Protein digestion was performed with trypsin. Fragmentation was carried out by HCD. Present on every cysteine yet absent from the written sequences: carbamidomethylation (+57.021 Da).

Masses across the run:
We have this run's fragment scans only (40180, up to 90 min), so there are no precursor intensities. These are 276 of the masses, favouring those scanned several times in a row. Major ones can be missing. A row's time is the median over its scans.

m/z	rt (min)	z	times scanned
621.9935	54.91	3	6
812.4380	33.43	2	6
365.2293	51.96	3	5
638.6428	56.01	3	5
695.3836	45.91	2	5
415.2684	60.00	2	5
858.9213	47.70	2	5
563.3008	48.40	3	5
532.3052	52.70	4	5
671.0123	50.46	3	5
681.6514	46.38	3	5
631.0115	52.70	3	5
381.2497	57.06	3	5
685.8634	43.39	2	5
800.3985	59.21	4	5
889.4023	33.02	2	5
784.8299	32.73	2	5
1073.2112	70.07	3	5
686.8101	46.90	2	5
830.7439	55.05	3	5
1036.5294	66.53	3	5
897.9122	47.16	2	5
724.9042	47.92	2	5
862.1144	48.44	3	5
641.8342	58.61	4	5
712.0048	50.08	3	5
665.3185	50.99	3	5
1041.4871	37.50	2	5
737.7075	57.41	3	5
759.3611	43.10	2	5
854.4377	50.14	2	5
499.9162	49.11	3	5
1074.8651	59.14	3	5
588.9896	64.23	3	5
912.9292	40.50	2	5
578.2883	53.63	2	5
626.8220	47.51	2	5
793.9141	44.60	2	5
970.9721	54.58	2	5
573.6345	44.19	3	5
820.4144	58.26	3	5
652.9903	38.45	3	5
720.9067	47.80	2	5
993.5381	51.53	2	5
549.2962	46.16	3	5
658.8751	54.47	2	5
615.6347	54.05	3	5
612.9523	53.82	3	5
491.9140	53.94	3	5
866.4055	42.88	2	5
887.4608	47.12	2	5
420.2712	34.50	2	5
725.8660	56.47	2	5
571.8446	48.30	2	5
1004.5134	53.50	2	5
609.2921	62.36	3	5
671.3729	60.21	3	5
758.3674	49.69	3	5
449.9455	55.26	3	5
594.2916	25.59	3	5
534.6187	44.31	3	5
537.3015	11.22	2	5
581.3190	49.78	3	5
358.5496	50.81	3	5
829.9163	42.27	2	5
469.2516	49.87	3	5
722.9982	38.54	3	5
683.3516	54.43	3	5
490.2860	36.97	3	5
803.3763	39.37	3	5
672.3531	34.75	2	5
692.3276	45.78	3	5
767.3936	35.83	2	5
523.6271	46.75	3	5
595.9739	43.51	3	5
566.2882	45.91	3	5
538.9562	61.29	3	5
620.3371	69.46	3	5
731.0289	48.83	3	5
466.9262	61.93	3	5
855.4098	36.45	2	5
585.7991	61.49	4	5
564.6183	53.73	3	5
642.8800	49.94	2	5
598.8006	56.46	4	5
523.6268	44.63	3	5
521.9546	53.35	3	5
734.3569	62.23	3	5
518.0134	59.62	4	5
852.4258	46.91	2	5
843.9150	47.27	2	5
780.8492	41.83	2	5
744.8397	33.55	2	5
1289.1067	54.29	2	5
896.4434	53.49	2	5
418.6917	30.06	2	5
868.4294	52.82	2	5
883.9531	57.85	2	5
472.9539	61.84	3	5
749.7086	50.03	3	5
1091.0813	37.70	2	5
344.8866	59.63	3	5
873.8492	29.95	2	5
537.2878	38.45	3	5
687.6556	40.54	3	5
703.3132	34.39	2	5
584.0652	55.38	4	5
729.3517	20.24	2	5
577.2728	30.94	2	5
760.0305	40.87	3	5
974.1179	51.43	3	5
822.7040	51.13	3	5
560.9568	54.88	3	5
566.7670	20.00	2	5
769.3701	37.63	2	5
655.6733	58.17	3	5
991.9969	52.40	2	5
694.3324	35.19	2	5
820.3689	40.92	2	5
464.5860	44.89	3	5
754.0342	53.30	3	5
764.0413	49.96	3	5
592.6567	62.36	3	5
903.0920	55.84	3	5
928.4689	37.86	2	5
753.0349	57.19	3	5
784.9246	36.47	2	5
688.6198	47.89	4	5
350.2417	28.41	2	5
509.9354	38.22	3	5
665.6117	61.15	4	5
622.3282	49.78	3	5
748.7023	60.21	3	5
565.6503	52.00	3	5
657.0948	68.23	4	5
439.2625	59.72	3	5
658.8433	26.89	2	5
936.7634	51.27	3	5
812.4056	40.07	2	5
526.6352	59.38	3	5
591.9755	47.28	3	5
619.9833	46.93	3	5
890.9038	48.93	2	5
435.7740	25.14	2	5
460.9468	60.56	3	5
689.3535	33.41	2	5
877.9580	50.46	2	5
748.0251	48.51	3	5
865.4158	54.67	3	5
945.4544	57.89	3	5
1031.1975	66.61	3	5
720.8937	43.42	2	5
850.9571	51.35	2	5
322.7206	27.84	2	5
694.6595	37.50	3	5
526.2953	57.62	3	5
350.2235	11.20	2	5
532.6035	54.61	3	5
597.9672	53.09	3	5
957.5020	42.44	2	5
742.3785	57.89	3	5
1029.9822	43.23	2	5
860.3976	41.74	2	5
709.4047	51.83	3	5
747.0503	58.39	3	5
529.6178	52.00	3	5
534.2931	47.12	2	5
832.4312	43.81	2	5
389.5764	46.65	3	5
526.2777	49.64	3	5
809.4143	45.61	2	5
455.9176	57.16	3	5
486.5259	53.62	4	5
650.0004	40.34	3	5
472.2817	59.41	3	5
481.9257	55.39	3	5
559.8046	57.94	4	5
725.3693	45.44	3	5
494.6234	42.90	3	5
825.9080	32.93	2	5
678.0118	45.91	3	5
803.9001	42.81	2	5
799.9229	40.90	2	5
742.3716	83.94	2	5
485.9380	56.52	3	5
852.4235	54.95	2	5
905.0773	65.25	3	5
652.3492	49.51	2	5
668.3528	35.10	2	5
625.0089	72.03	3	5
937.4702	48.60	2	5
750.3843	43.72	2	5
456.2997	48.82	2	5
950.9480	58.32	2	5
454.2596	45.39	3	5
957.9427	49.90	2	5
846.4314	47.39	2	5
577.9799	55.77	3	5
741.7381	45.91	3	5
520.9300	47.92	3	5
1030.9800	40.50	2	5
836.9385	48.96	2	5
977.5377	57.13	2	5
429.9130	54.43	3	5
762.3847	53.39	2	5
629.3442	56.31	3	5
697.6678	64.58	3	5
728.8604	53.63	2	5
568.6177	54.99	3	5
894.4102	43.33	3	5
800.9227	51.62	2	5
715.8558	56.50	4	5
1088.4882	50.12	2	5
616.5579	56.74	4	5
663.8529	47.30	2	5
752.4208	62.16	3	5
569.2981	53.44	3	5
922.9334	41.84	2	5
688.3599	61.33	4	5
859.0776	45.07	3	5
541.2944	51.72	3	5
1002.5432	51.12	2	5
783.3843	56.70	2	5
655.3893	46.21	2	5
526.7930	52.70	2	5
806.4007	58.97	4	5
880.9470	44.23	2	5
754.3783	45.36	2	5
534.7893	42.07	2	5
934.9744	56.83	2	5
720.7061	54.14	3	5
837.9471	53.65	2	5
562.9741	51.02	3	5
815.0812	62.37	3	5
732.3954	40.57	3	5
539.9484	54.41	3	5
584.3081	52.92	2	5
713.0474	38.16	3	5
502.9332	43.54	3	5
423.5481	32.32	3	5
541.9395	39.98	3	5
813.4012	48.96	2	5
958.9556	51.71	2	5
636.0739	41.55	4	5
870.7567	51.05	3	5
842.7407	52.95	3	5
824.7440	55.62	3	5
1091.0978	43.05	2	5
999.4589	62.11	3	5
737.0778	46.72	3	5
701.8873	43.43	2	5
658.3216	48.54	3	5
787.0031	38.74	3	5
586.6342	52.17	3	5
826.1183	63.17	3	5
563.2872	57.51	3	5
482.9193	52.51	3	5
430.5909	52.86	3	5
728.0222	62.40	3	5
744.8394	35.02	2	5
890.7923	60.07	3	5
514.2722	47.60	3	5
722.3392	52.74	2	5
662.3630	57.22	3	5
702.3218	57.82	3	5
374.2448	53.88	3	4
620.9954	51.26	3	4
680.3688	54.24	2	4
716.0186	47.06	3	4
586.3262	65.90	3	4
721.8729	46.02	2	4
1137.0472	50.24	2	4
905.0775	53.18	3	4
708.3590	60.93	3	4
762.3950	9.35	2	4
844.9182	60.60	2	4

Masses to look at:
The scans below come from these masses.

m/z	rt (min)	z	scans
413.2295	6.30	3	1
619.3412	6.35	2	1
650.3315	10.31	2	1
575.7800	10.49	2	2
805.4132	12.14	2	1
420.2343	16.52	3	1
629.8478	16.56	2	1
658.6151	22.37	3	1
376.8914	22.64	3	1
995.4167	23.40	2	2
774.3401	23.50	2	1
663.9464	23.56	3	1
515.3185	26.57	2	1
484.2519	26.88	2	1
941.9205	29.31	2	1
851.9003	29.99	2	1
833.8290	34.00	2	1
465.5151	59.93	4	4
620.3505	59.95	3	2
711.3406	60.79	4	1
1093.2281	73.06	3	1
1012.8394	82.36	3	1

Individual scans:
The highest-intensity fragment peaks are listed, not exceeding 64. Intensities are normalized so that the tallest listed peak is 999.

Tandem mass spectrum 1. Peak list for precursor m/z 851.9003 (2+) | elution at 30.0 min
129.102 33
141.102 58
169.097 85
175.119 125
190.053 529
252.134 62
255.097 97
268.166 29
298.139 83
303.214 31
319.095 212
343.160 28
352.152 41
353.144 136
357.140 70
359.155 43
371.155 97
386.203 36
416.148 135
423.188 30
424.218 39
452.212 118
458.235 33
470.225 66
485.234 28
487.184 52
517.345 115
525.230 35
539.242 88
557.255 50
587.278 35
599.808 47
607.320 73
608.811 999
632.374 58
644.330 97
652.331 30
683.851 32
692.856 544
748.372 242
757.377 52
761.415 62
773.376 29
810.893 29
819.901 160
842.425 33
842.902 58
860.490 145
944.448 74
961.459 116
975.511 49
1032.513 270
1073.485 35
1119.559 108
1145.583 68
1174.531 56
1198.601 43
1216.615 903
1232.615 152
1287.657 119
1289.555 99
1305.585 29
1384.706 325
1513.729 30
Peak annotations: 141.10 is PA-CO internal, 169.10 is PA internal, 175.12 is y1, 190.05 is b1, 255.10 is b2-CH4SO, 298.14 is EPA internal, 303.21 is y2, 319.10 is b2, 352.15 is b3-CH4SO, 357.14 is PSGD internal, 359.16 is SGDV internal, 416.15 is b3, 423.19 is b4-CH4SO, 487.18 is b4, 517.35 is y4, 525.23 is PAPSGD internal, 599.81 is y11-H2O^2+, 608.81 is y11^2+, 632.37 is y5, 644.33 is y12^2+, 683.85 is y13-H2O^2+, 692.86 is y13^2+, 748.37 is y14-H2O^2+, 757.38 is y14^2+, 761.42 is y6, 819.90 is p-CH4SO^2+, 842.90 is p-H2O^2+, 860.49 is y7, 975.51 is y8, 1119.56 is y10, 1198.60 is y11-H2O, 1216.62 is y11, 1287.66 is y12, 1384.71 is y13
Proposed peptide: (ac)-M(ox)EPAPSGDVEDTLKR - 0.99

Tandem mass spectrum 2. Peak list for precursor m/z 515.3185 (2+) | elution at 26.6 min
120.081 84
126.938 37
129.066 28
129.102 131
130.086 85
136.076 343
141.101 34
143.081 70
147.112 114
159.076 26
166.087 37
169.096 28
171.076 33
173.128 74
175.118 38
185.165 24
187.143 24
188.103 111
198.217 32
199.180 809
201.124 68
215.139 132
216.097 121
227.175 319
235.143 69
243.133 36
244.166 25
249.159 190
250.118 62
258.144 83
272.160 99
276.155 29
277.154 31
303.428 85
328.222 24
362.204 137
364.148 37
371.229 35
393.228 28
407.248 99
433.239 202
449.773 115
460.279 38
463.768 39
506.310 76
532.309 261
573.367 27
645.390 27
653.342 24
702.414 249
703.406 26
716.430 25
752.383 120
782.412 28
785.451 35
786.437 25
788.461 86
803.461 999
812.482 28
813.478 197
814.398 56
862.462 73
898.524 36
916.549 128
Peak annotations: 129.10 is y1-H2O, 130.09 is y1-NH3, 147.11 is y1, 159.08 is TG internal, 187.14 is LT-CO internal, 188.10 is SQ-CO internal, 199.18 is a2, 215.14 is LT internal, 216.10 is SQ internal, 227.18 is b2, 258.14 is y2-NH3, 272.16 is LTG internal, 328.22 is b3, 362.20 is y3, 371.23 is TGIV internal, 393.23 is y8-H2O^2+, 433.24 is y4, 449.77 is y9-H2O^2+, 506.31 is p-H2O^2+, 532.31 is y5, 645.39 is y6, 702.41 is y7, 785.45 is y8-H2O, 786.44 is y8-NH3, 803.46 is y8, 898.52 is y9-H2O, 916.55 is y9
Proposed peptide: ILTGIVASQK - 0.99

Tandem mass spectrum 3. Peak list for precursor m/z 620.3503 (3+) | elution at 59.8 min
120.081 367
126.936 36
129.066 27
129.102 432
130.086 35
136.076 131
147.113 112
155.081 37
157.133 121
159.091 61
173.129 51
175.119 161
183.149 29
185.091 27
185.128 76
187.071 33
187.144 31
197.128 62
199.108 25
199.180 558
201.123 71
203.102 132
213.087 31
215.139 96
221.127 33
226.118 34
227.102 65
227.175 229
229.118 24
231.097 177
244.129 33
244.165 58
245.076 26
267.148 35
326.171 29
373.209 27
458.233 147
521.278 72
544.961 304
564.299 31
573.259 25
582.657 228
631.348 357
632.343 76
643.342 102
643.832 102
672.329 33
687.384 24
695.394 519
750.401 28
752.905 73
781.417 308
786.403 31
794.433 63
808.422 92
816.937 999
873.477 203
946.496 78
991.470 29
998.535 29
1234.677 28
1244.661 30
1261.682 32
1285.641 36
Peak annotations: 120.08 is F immonium, 129.07 is AG internal, 157.13 is LA-CO internal, 175.12 is y1, 185.09 is TT-H2O internal, 185.13 is LA internal, 187.14 is IT-CO internal, 197.13 is IT-H2O internal, 199.18 is a2, 203.10 is TT internal, 213.09 is TE-H2O internal, 215.14 is IT internal, 227.18 is b2, 231.10 is TE internal, 244.13 is DK internal, 521.28 is y13^3+, 544.96 is y14^3+, 582.66 is y15^3+, 631.35 is y10^2+, 695.39 is y11^2+, 752.91 is y12^2+, 781.42 is y13^2+, 786.40 is y6-NH3, 808.42 is y14-NH3^2+, 816.94 is y14^2+, 873.48 is y15^2+, 1244.66 is y10-NH3, 1261.68 is y10
Proposed peptide: ILAGDKPFITTEELRR - 0.90

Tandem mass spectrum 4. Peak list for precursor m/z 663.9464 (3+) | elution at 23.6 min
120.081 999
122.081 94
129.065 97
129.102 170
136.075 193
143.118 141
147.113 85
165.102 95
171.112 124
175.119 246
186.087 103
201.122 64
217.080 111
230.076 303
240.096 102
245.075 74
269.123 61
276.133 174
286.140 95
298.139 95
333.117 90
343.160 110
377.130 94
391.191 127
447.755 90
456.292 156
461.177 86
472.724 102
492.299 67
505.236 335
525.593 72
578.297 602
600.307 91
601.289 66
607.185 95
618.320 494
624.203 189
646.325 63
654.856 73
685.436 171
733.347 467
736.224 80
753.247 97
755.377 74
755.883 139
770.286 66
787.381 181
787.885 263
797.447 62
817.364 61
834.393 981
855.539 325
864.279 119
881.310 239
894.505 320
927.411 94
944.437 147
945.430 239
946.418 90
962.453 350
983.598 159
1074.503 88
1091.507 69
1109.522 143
Peak annotations: 120.08 is F immonium, 175.12 is y1, 186.09 is b2, 217.08 is TD internal, 269.12 is b3-CH4SO, 276.13 is QF internal, 343.16 is DLN internal, 391.19 is y3, 461.18 is b4, 472.72 is y8-H2O^2+, 505.24 is y4, 600.31 is y5-H2O, 601.29 is y5-NH3, 607.19 is b5-NH3, 618.32 is y5, 733.35 is y6, 736.22 is b6-NH3, 753.25 is b6, 817.36 is y7-NH3, 834.39 is y7, 864.28 is b7-NH3, 881.31 is b7, 944.44 is y8-H2O, 945.43 is y8-NH3, 962.45 is y8, 1091.51 is y9-H2O, 1109.52 is y9
Proposed peptide: ANM(ox)QM(diox)EQFQTDLNSER - 0.90

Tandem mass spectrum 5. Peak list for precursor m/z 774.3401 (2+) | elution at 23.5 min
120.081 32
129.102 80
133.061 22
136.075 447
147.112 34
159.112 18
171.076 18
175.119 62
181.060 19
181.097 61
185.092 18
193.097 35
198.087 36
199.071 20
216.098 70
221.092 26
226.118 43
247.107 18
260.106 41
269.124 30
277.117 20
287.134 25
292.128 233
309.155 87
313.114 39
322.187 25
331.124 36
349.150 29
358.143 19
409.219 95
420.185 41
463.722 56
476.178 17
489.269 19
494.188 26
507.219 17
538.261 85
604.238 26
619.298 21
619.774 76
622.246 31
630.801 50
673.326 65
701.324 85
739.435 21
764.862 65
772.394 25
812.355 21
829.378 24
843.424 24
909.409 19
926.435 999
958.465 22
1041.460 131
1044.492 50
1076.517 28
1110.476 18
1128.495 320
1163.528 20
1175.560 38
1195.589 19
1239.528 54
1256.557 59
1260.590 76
Peak annotations: 120.08 is F immonium, 136.08 is Y immonium, 175.12 is y1, 193.10 is GY-CO internal, 198.09 is QS-H2O internal, 216.10 is QS internal, 221.09 is GY internal, 226.12 is PQ internal, 292.13 is b3, 313.11 is QSD-H2O internal, 322.19 is y2, 331.12 is QSD internal, 349.15 is GYQ internal, 409.22 is y3, 420.19 is b4, 463.72 is y7^2+, 494.19 is YQSD internal, 507.22 is b5, 538.26 is y4, 604.24 is b6-H2O, 619.77 is y10-H2O^2+, 622.25 is b6, 701.32 is y5, 812.36 is y6-NH3, 829.38 is y6, 909.41 is y7-NH3, 926.44 is y7, 1041.46 is y8, 1110.48 is y9-H2O, 1128.50 is y9, 1239.53 is y10-NH3, 1256.56 is y10
Proposed peptide: AGYQSDPQYESFR - 0.99

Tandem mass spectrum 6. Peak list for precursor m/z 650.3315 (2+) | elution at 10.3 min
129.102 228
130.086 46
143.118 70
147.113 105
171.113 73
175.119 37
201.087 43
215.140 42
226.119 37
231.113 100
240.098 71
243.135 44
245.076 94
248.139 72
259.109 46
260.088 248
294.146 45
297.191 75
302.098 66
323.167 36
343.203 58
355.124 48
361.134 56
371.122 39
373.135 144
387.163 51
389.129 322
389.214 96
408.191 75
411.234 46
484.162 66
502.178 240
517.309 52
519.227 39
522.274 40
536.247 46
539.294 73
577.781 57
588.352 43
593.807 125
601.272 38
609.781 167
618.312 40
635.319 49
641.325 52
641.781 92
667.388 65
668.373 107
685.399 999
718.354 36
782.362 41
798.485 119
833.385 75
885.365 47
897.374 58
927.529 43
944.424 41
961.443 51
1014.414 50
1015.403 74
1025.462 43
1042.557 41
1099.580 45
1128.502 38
Peak annotations: 129.10 is y1-H2O, 130.09 is y1-NH3, 147.11 is y1, 201.09 is b2, 215.14 is EI-CO internal, 240.10 is b3-H2O, 243.14 is EI internal, 245.08 is DE internal, 260.09 is SGD internal, 297.19 is PAK internal, 302.10 is GDE internal, 343.20 is y6^2+, 355.12 is b4-H2O, 373.14 is b4, 389.13 is SGDE internal, 389.21 is y3, 411.23 is PAKN internal, 502.18 is b5, 517.31 is y4, 539.29 is PAKNQ internal, 588.35 is y5, 593.81 is y11^2+, 641.33 is p-H2O^2+, 668.37 is y6-NH3, 685.40 is y6, 798.49 is y7, 927.53 is y8, 1042.56 is y9, 1099.58 is y10
Proposed peptide: (ac)-ASGDEIPAKNQK - 0.99

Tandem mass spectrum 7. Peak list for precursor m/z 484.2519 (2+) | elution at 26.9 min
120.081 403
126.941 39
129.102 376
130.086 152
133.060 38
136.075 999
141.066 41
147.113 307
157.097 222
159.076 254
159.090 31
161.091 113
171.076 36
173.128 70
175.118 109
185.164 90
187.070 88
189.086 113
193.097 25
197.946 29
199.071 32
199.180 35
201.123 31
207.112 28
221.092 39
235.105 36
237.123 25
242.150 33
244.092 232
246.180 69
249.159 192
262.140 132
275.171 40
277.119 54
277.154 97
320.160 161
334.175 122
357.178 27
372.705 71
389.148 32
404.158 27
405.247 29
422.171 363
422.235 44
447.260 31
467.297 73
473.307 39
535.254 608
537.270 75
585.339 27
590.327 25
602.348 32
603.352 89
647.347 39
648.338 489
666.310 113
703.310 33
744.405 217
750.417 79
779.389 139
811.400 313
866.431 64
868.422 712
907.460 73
Peak annotations: 129.10 is a2, 130.09 is y1-NH3, 136.08 is Y immonium, 147.11 is y1, 157.10 is b2, 193.10 is GY-CO internal, 221.09 is GY internal, 249.16 is YL-CO internal, 262.14 is y2, 277.15 is YL internal, 320.16 is b3, 334.18 is GYL internal, 389.15 is LCD internal, 404.16 is y3-H2O, 422.17 is y3, 447.26 is GYLL internal, 535.25 is y4, 648.34 is y5, 811.40 is y6, 868.42 is y7
Proposed peptide: VGYLLCDK - 0.99
Probable co-eluting peptide: DADQIYPGWKEK, charge 3, m/z 483.91; its peaks: 187.07 is b2, 590.33 is y4, 647.35 is y5, 744.41 is y6, 907.46 is y7

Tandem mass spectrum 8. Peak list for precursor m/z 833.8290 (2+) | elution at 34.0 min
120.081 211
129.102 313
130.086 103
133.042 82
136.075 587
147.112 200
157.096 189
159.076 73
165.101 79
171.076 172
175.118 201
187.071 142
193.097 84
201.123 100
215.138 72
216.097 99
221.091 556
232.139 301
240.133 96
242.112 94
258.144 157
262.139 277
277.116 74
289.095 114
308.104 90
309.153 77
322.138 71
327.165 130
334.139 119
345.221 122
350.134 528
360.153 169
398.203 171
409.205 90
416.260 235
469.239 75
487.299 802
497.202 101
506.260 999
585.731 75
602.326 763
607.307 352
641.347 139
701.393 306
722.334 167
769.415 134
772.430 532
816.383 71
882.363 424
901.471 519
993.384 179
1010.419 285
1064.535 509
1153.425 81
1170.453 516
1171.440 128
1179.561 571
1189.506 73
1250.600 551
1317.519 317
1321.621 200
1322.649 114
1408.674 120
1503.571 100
Peak annotations: 120.08 is F immonium, 129.10 is y1-H2O, 130.09 is y1-NH3, 133.04 is C(cam) immonium, 136.08 is Y immonium, 147.11 is y1, 159.08 is GE-CO internal, 187.07 is GE internal, 193.10 is a2, 221.09 is b2, 262.14 is y2, 277.12 is EF internal, 289.10 is CQ internal, 308.10 is FC internal, 322.14 is a3, 334.14 is GEF internal, 350.13 is b3, 360.15 is PFD internal, 409.21 is y3, 497.20 is b4, 506.26 is y4, 585.73 is y9^2+, 607.31 is y5, 722.33 is y6, 882.36 is y7, 1010.42 is y8, 1153.43 is y9-NH3, 1170.45 is y9, 1317.52 is y10, 1503.57 is y12
Proposed peptide: YGEFCQCDTPFDK - 0.99

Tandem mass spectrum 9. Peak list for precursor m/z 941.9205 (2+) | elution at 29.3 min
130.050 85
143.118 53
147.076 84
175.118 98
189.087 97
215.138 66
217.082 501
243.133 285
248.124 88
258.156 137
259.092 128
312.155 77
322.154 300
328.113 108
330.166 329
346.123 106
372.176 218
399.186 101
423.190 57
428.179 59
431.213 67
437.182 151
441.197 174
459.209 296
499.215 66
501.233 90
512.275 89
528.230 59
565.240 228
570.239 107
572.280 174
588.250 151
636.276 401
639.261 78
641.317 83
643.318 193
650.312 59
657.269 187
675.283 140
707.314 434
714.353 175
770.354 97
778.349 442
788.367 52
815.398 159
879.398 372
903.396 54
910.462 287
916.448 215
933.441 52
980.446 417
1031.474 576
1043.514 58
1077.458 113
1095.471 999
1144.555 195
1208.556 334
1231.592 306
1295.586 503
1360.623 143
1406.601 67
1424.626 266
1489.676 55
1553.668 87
Peak annotations: 175.12 is y1, 189.09 is a2, 215.14 is EL-CO internal, 217.08 is b2, 243.13 is EL internal, 258.16 is y2-CH4SO, 259.09 is EE internal, 312.16 is b3-H2O, 322.15 is y2, 328.11 is EES-H2O internal, 330.17 is b3, 346.12 is EES internal, 372.18 is ELE internal, 431.21 is a4, 437.18 is y3, 441.20 is b4-H2O, 459.21 is b4, 565.24 is y4, 570.24 is b5-H2O, 572.28 is y5-CH4SO, 588.25 is b5, 636.28 is y5, 643.32 is y6-CH4SO, 657.27 is b6-H2O, 675.28 is b6, 707.31 is y6, 714.35 is y7-CH4SO, 770.35 is b7-H2O, 778.35 is y7, 788.37 is b7, 815.40 is y8-CH4SO, 879.40 is y8, 903.40 is b8, 916.45 is y9-CH4SO, 980.45 is y9, 1031.47 is y10-CH4SO, 1077.46 is y10-H2O, 1095.47 is y10, 1144.56 is y11-CH4SO, 1208.56 is y11, 1231.59 is y12-CH4SO, 1295.59 is y12, 1424.63 is y13, 1489.68 is y14-CH4SO, 1553.67 is y14
Proposed peptide: SELEESIDTTAAAQDM(ox)R - 0.99

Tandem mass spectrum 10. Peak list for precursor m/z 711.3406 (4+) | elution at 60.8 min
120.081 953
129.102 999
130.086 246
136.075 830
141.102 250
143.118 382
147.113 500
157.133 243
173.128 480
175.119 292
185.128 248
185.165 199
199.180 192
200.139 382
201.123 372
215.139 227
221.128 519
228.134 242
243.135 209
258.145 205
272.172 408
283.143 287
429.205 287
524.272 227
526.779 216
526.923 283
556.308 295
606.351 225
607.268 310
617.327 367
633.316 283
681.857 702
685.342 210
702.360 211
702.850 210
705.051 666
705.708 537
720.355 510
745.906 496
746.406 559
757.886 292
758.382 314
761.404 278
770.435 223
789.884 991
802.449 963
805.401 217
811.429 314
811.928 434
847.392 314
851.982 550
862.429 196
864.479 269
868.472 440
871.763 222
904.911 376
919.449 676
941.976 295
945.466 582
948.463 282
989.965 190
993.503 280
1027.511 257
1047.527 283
Peak annotations: 120.08 is F immonium, 129.10 is y1-H2O, 130.09 is y1-NH3, 136.08 is Y immonium, 147.11 is y1, 258.15 is b2, 526.92 is y14^3+, 556.31 is y6, 607.27 is b5, 685.34 is y7, 720.36 is b6, 757.89 is y14-CH4SO^2+, 758.38 is y14-CH4SO^2+ isotope, 789.88 is y14^2+, 847.39 is y15^2+, 862.43 is b8, 904.91 is y16^2+, 919.45 is b9, 945.47 is y9, 989.97 is y18^2+
Proposed peptide: KEYDALAAGIDDPFNM(ox)KPYEGPPGTK picked at isotope +2 - 0.85

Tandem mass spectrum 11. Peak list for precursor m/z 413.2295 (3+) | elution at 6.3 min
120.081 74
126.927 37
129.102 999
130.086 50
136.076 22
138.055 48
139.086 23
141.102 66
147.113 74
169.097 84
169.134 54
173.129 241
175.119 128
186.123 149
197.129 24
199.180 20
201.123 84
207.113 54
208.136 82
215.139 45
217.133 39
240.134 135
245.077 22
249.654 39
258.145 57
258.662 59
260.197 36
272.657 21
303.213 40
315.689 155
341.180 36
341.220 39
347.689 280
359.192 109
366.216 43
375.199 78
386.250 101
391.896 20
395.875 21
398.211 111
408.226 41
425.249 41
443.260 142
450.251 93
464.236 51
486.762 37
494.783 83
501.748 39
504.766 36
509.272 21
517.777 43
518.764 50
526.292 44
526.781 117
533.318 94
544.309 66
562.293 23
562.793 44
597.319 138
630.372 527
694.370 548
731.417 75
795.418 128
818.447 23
Peak annotations: 120.08 is F immonium, 169.10 is b2-NH3, 175.12 is y1, 186.12 is b2, 240.13 is GSI-H2O internal, 258.15 is GSI internal, 272.66 is b6^2+, 303.21 is y2, 315.69 is y5-CH4SO^2+, 347.69 is y5^2+, 359.19 is GSIT internal, 366.22 is y6-CH4SO^2+, 386.25 is y3-CH4SO, 391.90 is p-CH4SO^3+, 398.21 is y6^2+, 425.25 is b5-H2O, 443.26 is b5, 450.25 is y3, 494.78 is y9-CH4SO^2+, 517.78 is y9-H2O^2+, 526.29 is b6-H2O, 526.78 is y9^2+, 533.32 is y4-CH4SO, 544.31 is b6, 597.32 is y4, 630.37 is y5-CH4SO, 694.37 is y5, 731.42 is y6-CH4SO, 795.42 is y6
Proposed peptide: GKGSITPFM(ox)KR - 0.99

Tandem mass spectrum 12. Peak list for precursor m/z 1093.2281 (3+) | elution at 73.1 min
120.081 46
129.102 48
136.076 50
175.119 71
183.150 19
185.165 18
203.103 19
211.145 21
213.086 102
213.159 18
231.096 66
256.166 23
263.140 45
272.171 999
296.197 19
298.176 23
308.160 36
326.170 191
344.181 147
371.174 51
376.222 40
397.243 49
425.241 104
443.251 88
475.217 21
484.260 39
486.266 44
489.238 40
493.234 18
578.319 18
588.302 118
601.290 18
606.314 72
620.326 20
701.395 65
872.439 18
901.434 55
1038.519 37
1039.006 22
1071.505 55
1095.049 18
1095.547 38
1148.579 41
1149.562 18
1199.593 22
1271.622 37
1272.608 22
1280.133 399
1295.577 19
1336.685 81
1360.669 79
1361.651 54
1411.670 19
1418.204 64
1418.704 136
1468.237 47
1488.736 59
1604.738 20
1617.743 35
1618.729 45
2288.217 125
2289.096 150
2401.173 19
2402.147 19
Peak annotations: 136.08 is Y immonium, 175.12 is y1, 183.15 is LP-CO internal, 185.17 is IV-CO internal, 203.10 is a2, 211.15 is LP internal, 213.09 is b2-H2O, 213.16 is IV internal, 231.10 is b2, 263.14 is VY internal, 272.17 is y2, 326.17 is b3-H2O, 344.18 is b3, 371.17 is LPC internal, 376.22 is IVY internal, 425.24 is b4-H2O, 443.25 is b4, 484.26 is y9-H2O^2+, 486.27 is y4, 578.32 is a5, 588.30 is b5-H2O, 601.29 is y5, 606.31 is b5, 701.40 is b6-H2O, 872.44 is y8, 1038.52 is y19^2+, 1095.05 is y20^2+, 1095.55 is y20^2+ isotope, 1148.58 is y10, 1271.62 is y23-NH3^2+, 1280.13 is y23^2+, 1336.69 is y24^2+, 1360.67 is y12, 1418.20 is y25^2+, 1418.70 is y25^2+ isotope
Proposed peptide: ETIVYLPCILTNTGVDKPDYLATVDVDPR - 0.99

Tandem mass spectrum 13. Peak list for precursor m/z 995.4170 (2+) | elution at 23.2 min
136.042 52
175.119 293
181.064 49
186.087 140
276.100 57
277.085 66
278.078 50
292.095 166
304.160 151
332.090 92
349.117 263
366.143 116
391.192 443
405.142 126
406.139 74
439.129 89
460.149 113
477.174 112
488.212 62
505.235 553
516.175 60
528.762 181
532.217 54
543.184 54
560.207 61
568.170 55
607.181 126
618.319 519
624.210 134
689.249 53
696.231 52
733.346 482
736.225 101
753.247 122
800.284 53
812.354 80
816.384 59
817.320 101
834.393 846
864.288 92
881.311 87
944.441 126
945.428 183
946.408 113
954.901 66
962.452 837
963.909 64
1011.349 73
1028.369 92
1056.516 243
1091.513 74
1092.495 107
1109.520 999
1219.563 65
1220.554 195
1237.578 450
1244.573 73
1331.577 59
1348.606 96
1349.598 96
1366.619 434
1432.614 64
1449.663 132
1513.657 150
The same neutral mass as scan 4, in a different charge state and at about the same time. A modification may sit on another residue here, which would move the fragments between the two sites. Recurring here: scan 4's y1, y3, y4, y5, y6, y7, y8 and y9.
Peak annotations: 175.12 is y1, 186.09 is b2, 276.10 is QM(ox) internal, 277.09 is M(ox)E internal, 278.08 is NM(diox) internal, 292.10 is M(diox)Q internal, 304.16 is y2, 332.09 is b3-NH3, 349.12 is b3, 391.19 is y3, 405.14 is QM(ox)E internal, 406.14 is NM(diox)Q internal, 439.13 is M(diox)QM(ox) internal, 460.15 is b4-NH3, 477.17 is b4, 488.21 is y4-NH3, 505.24 is y4, 568.17 is M(diox)QM(ox)E internal, 607.18 is b5-NH3, 618.32 is y5, 624.21 is b5, 733.35 is y6, 736.23 is b6-NH3, 753.25 is b6, 812.35 is y13-H2O^2+, 816.38 is y7-H2O, 834.39 is y7, 864.29 is b7-NH3, 881.31 is b7, 944.44 is y8-H2O, 945.43 is y8-NH3, 962.45 is y8, 1011.35 is b8-NH3, 1091.51 is y9-H2O, 1092.50 is y9-NH3, 1109.52 is y9, 1219.56 is y10-H2O, 1220.55 is y10-NH3, 1237.58 is y10, 1348.61 is y11-H2O, 1349.60 is y11-NH3, 1366.62 is y11, 1449.66 is y12-CH4SO, 1513.66 is y12
Proposed peptide: ANM(diox)QM(ox)EQFQTDLNSER - 0.90

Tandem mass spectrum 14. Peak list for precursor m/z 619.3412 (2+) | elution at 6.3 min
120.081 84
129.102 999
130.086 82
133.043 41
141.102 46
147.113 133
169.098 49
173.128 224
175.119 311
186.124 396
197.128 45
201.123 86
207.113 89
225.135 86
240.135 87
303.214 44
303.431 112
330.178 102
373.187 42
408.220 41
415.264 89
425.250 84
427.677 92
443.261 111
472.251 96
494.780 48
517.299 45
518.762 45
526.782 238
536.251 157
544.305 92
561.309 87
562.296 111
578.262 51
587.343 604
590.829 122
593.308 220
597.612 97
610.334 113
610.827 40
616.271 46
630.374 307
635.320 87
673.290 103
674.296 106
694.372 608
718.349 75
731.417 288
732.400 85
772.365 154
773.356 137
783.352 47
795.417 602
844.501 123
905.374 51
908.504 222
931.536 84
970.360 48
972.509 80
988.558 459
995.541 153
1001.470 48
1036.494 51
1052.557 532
Same neutral mass as scan 11, at another charge and at about the same time. Shared peaks include scan 11's b2, b5, b6, y1, y2, y5, y6 and y9^2+.
Peak annotations: 120.08 is F immonium, 169.10 is b2-NH3, 175.12 is y1, 186.12 is b2, 225.14 is b3-H2O, 303.21 is y2, 330.18 is b4, 415.26 is a5, 425.25 is b5-H2O, 443.26 is b5, 494.78 is y9-CH4SO^2+, 526.78 is y9^2+, 544.31 is b6, 587.34 is p-CH4SO^2+, 590.83 is y10^2+, 610.33 is p-H2O^2+, 610.83 is p-NH3^2+, 630.37 is y5-CH4SO, 694.37 is y5, 731.42 is y6-CH4SO, 795.42 is y6, 844.50 is y7-CH4SO, 908.50 is y7, 931.54 is y8-CH4SO, 988.56 is y9-CH4SO, 995.54 is y8, 1052.56 is y9
Proposed peptide: GKGSITPFM(ox)KR - 0.99

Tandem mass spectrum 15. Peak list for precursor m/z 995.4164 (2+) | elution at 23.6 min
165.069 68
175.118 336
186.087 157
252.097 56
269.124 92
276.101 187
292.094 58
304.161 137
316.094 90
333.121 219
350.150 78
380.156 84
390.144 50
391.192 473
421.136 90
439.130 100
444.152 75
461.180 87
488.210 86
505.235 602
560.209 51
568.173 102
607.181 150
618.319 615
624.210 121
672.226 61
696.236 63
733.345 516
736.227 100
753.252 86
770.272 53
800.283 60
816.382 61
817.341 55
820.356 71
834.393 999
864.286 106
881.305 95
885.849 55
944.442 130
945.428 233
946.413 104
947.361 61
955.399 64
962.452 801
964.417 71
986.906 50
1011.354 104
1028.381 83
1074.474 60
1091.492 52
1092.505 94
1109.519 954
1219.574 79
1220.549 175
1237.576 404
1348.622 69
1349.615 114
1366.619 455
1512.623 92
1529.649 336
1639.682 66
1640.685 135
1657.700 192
The same neutral mass as scan 4, in a different charge state and at about the same time. The peaks in common include that scan's y1, y3, y4, y5, y6, y7, y8 and y9.
Peak annotations: 175.12 is y1, 186.09 is b2, 269.12 is b3-CH4SO, 276.10 is M(ox)Q internal, 292.09 is QM(diox) internal, 304.16 is y2, 316.09 is b3-NH3, 333.12 is b3, 390.14 is NM(ox)Q internal, 391.19 is y3, 421.14 is QM(diox)E internal, 439.13 is M(ox)QM(diox) internal, 444.15 is b4-NH3, 461.18 is b4, 488.21 is y4-NH3, 505.24 is y4, 560.21 is b5-CH4SO, 568.17 is M(ox)QM(diox)E internal, 607.18 is b5-NH3, 618.32 is y5, 624.21 is b5, 733.35 is y6, 736.23 is b6-NH3, 753.25 is b6, 816.38 is y7-H2O, 820.36 is y13-H2O^2+, 834.39 is y7, 864.29 is b7-NH3, 881.31 is b7, 944.44 is y8-H2O, 945.43 is y8-NH3, 962.45 is y8, 986.91 is p-NH3^2+, 1011.35 is b8-NH3, 1028.38 is b8, 1109.52 is y9, 1219.57 is y10-H2O, 1220.55 is y10-NH3, 1237.58 is y10, 1366.62 is y11, 1512.62 is y12-NH3, 1529.65 is y12, 1639.68 is y13-H2O, 1640.69 is y13-NH3, 1657.70 is y13
Proposed peptide: ANM(ox)QM(diox)EQFQTDLNSER - 0.90

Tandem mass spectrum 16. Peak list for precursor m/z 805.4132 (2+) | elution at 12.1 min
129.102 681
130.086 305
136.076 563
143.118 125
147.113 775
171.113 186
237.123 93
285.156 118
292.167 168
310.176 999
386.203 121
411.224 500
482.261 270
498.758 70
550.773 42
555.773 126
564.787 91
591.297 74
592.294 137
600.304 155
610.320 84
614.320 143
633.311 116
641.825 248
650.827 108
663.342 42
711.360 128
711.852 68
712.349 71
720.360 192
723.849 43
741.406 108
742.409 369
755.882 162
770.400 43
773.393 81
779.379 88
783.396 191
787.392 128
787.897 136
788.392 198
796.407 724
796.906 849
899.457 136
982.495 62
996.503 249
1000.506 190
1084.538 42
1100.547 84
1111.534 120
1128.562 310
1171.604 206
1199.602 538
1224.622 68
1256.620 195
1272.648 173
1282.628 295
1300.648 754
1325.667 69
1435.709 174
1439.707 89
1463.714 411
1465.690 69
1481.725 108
Peak annotations: -
Proposed peptide: no reliable match

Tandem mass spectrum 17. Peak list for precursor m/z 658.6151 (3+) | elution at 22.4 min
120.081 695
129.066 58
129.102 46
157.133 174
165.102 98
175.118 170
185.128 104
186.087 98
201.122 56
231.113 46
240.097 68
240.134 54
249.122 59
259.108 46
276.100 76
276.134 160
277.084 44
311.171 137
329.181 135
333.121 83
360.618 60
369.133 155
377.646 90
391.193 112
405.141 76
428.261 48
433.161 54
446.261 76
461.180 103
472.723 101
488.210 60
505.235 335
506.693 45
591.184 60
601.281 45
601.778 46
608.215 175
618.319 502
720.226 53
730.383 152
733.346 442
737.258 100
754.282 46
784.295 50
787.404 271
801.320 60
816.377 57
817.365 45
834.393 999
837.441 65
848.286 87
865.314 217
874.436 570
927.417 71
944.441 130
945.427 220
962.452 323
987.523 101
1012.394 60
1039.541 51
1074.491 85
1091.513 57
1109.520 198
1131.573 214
Against scan 4, this peptide measures about 15.99 Da lighter. Shared peaks include scan 4's y1, y3, y4, y5, y6, y7, y8 and y9. Shifted by that mass: that scan's b6 to 737.26, b7 to 865.31.
Peak annotations: 120.08 is F immonium, 175.12 is y1, 186.09 is b2, 276.10 is M(ox)Q internal, 276.13 is QF internal, 277.08 is M(ox)E internal, 333.12 is b3, 391.19 is y3, 405.14 is QM(ox)E internal, 461.18 is b4, 472.72 is y8-H2O^2+, 488.21 is y4-NH3, 505.24 is y4, 591.18 is b5-NH3, 608.22 is b5, 618.32 is y5, 720.23 is b6-NH3, 733.35 is y6, 737.26 is b6, 801.32 is b7-CH4SO, 816.38 is y7-H2O, 817.37 is y7-NH3, 834.39 is y7, 848.29 is b7-NH3, 865.31 is b7, 944.44 is y8-H2O, 945.43 is y8-NH3, 962.45 is y8, 1091.51 is y9-H2O, 1109.52 is y9
Proposed peptide: ANM(ox)QM(ox)EQFQTDLNSER - 0.99
Probable co-eluting peptide: AIGSISGPNGVTSR, charge 2, m/z 658.35; its peaks: 185.13 is b2, 329.18 is b4, 730.38 is y7, 787.40 is y8, 874.44 is y9, 987.52 is y10, 1131.57 is y12

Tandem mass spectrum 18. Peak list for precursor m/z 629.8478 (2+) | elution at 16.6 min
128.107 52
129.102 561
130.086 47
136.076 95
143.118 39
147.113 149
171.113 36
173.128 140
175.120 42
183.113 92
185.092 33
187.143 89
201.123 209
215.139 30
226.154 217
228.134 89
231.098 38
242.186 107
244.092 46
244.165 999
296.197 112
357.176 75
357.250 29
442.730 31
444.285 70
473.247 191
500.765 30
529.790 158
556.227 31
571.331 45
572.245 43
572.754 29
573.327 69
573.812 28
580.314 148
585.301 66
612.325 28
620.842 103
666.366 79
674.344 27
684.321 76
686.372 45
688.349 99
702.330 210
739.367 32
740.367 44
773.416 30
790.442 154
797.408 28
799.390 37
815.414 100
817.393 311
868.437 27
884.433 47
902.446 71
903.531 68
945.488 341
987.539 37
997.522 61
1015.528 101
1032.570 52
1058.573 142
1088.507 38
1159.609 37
Peak annotations: 129.10 is y1-H2O, 130.09 is y1-NH3, 147.11 is y1, 173.13 is a2, 183.11 is b2-H2O, 201.12 is b2, 226.15 is y2-H2O, 242.19 is IK internal, 244.17 is y2, 296.20 is b3-H2O, 357.25 is y3, 444.29 is y4, 473.25 is y8^2+, 529.79 is y9^2+, 573.33 is y5, 620.84 is p-H2O^2+, 686.37 is b6, 688.35 is y6, 797.41 is b7-H2O, 815.41 is b7, 817.39 is y7, 884.43 is b8-H2O, 902.45 is b8, 945.49 is y8, 987.54 is a9, 997.52 is b9-H2O, 1015.53 is b9, 1058.57 is y9
Proposed peptide: ISIKEDESLPK - 0.99

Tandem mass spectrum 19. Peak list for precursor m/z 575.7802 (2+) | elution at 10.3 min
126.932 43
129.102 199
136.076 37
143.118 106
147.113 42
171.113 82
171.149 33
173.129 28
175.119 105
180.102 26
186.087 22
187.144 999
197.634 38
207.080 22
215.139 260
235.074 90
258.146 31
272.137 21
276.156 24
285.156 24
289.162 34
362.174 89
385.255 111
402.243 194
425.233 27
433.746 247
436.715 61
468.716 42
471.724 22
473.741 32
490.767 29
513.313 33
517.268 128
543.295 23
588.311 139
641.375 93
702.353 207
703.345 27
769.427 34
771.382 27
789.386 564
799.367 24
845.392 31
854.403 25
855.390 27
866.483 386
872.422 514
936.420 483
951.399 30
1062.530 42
Peak annotations: 175.12 is y1, 186.09 is NA internal, 187.14 is a2, 207.08 is M(ox)S-CO internal, 215.14 is b2, 235.07 is M(ox)S internal, 272.14 is y2-NH3, 289.16 is y2, 362.17 is b3, 402.24 is y3, 436.72 is y8-CH4SO^2+, 468.72 is y8^2+, 517.27 is y4, 588.31 is y5, 702.35 is y6, 771.38 is y7-H2O, 789.39 is y7, 872.42 is y8-CH4SO, 936.42 is y8
Proposed peptide: TIM(ox)SNADLNR - 0.99
Probable co-eluting peptide: VANPQQQPLR, charge 2, m/z 575.82; its peaks: 171.11 is b2, 285.16 is b3, 385.26 is y3, 513.31 is y4, 641.38 is y5, 769.43 is y6, 866.48 is y7

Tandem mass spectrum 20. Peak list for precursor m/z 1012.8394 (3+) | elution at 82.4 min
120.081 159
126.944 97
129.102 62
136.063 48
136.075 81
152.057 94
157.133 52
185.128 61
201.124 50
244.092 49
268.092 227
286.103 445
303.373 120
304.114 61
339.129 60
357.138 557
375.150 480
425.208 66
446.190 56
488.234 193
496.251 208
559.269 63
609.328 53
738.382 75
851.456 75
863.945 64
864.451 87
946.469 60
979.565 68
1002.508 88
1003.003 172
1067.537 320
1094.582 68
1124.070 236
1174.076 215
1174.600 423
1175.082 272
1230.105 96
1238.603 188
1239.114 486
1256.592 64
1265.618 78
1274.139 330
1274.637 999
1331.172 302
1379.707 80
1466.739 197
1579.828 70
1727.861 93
Peak annotations: 120.08 is F immonium, 136.08 is Y immonium, 157.13 is AI-CO internal, 185.13 is AI internal, 201.12 is LS internal, 244.09 is EN internal, 286.10 is b3-H2O, 304.11 is b3, 357.14 is b4-H2O, 375.15 is b4, 425.21 is y3, 488.23 is b5, 496.25 is y4, 559.27 is b6, 609.33 is y5, 738.38 is y6, 851.46 is y7, 863.95 is y15^2+, 864.45 is y15^2+ isotope, 979.57 is y8, 1002.51 is y17^2+, 1003.00 is y17^2+ isotope, 1094.58 is y9, 1174.08 is y20^2+, 1230.11 is y21-NH3^2+, 1238.60 is y21^2+, 1239.11 is y21^2+ isotope, 1265.62 is y22-NH3^2+, 1274.14 is y22^2+, 1274.64 is y22^2+ isotope, 1379.71 is y12, 1466.74 is y13, 1579.83 is y14
Proposed peptide: DSTAIAETLENYFLSGEVDKIEIAYSR picked at isotope +2 - 0.50; else DSTAIAETIENYFLSGEVDKIEIAYSR picked at isotope +2 - 0.30; else DSTAIAETIEN(deam)YFLSGEVDKIEIAYSR picked at isotope +1 - 0.20

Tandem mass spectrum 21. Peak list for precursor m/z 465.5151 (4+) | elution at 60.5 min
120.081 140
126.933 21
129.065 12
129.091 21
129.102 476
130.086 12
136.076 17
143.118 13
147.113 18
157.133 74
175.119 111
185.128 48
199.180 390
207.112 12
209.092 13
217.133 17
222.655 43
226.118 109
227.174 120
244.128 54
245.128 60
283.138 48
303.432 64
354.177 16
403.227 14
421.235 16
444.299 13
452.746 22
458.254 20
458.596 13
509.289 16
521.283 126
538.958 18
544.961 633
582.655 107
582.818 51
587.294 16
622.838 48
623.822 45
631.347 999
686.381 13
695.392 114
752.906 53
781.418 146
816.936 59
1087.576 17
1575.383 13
The same neutral mass as scan 3, in a different charge state. The peaks in common include scan 3's y10^2+, y11^2+, y12^2+, y13^2+, y13^3+, y14^2+, y14^3+ and y15^3+.
Peak annotations: 120.08 is F immonium, 129.07 is AG internal, 157.13 is LA-CO internal, 175.12 is y1, 185.13 is LA internal, 199.18 is a2, 217.13 is PF-CO internal, 222.66 is y3^2+, 227.17 is b2, 244.13 is DK internal, 245.13 is PF internal, 421.24 is y10^3+, 444.30 is y3, 452.75 is y7^2+, 509.29 is y8^2+, 521.28 is y13^3+, 544.96 is y14^3+, 582.66 is y15^3+, 582.82 is y9^2+, 622.84 is y10-NH3^2+, 631.35 is y10^2+, 686.38 is y11-H2O^2+, 695.39 is y11^2+, 752.91 is y12^2+, 781.42 is y13^2+, 816.94 is y14^2+
Proposed peptide: ILAGDKPFITTEELRR - 0.99

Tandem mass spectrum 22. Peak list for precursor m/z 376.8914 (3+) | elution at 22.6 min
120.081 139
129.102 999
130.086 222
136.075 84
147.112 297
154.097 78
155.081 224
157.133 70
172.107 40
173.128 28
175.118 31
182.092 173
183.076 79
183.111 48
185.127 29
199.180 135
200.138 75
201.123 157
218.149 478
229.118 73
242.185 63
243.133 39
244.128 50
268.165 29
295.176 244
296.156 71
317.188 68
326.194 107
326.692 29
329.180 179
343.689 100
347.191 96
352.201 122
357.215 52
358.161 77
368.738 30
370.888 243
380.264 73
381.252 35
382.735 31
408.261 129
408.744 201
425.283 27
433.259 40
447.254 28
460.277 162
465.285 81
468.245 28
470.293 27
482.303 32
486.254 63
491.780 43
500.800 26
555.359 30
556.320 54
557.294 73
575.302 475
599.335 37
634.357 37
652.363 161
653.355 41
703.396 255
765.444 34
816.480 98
Peak annotations: 129.10 is y1-H2O, 130.09 is y1-NH3, 147.11 is y1, 157.13 is AL-CO internal, 172.11 is a2, 182.09 is b2-H2O, 183.08 is b2-NH3, 185.13 is AL internal, 200.14 is y2-H2O, 201.12 is y2-NH3, 218.15 is y2, 229.12 is DL internal, 242.19 is LK internal, 243.13 is LE internal, 244.13 is KD internal, 295.18 is b3-H2O, 296.16 is b3-NH3, 326.19 is b6-H2O^2+, 329.18 is y3-H2O, 343.69 is y6-NH3^2+, 347.19 is y3, 352.20 is y6^2+, 357.22 is LKD internal, 358.16 is DLE internal, 370.89 is p-H2O^3+, 382.74 is b7-H2O^2+, 408.26 is b4-H2O, 408.74 is y7^2+, 447.25 is b8-H2O^2+, 460.28 is y4, 465.29 is y8^2+, 470.29 is LLKD internal, 486.25 is KDLE internal, 491.78 is b9^2+, 500.80 is y9^2+, 557.29 is y5-H2O, 575.30 is y5, 652.36 is b6-NH3, 703.40 is y6, 765.44 is b7-NH3, 816.48 is y7
Proposed peptide: QALLKDLEAK - 0.99

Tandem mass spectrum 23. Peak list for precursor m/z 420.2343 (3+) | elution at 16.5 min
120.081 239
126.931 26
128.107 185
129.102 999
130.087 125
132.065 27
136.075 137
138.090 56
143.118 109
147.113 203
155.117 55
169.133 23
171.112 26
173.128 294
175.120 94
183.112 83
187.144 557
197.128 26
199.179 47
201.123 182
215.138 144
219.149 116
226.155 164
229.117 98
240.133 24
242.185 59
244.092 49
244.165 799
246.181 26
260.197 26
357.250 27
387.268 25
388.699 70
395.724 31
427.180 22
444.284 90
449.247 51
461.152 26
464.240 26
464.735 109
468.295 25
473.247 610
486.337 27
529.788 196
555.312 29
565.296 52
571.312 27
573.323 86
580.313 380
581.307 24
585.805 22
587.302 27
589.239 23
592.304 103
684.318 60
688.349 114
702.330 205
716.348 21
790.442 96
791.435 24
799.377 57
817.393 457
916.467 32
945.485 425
Same neutral mass as scan 18, in a different charge state and at about the same time. Shared peaks include scan 18's y3, y4, y5, y6, y7, y8, y8^2+ and y9^2+.
Peak annotations: 129.10 is y1-H2O, 130.09 is y1-NH3, 147.11 is y1, 173.13 is a2, 183.11 is b2-H2O, 201.12 is b2, 226.16 is y2-H2O, 242.19 is IK internal, 244.17 is y2, 357.25 is y3, 444.28 is y4, 461.15 is EDES internal, 464.24 is y8-H2O^2+, 464.74 is y8-NH3^2+, 473.25 is y8^2+, 529.79 is y9^2+, 555.31 is y5-H2O, 573.32 is y5, 688.35 is y6, 799.38 is y7-H2O, 817.39 is y7, 945.49 is y8
Proposed peptide: ISIKEDESLPK - 0.99

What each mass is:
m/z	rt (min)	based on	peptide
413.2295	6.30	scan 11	GKGSITPFM(ox)KR
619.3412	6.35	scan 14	GKGSITPFM(ox)KR
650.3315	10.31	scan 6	(ac)-ASGDEIPAKNQK
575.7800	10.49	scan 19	TIM(ox)SNADLNR
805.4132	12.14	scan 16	unknown
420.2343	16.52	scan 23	ISIKEDESLPK
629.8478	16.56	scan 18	ISIKEDESLPK
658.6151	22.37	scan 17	ANM(ox)QM(ox)EQFQTDLNSER
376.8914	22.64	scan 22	QALLKDLEAK
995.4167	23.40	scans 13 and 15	ANM(ox)QM(diox)EQFQTDLNSER
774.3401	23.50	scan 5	AGYQSDPQYESFR
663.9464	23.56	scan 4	ANM(ox)QM(diox)EQFQTDLNSER
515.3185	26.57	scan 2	ILTGIVASQK
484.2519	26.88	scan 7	VGYLLCDK
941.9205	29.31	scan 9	SELEESIDTTAAAQDM(ox)R
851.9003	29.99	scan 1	(ac)-M(ox)EPAPSGDVEDTLKR
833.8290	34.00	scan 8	YGEFCQCDTPFDK
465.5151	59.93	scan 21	ILAGDKPFITTEELRR
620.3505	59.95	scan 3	ILAGDKPFITTEELRR
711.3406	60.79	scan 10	KEYDALAAGIDDPFNM(ox)KPYEGPPGTK picked at isotope +2
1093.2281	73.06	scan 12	ETIVYLPCILTNTGVDKPDYLATVDVDPR
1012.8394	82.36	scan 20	DSTAIAETLENYFLSGEVDKIEIAYSR picked at isotope +2 (I or L uncertain)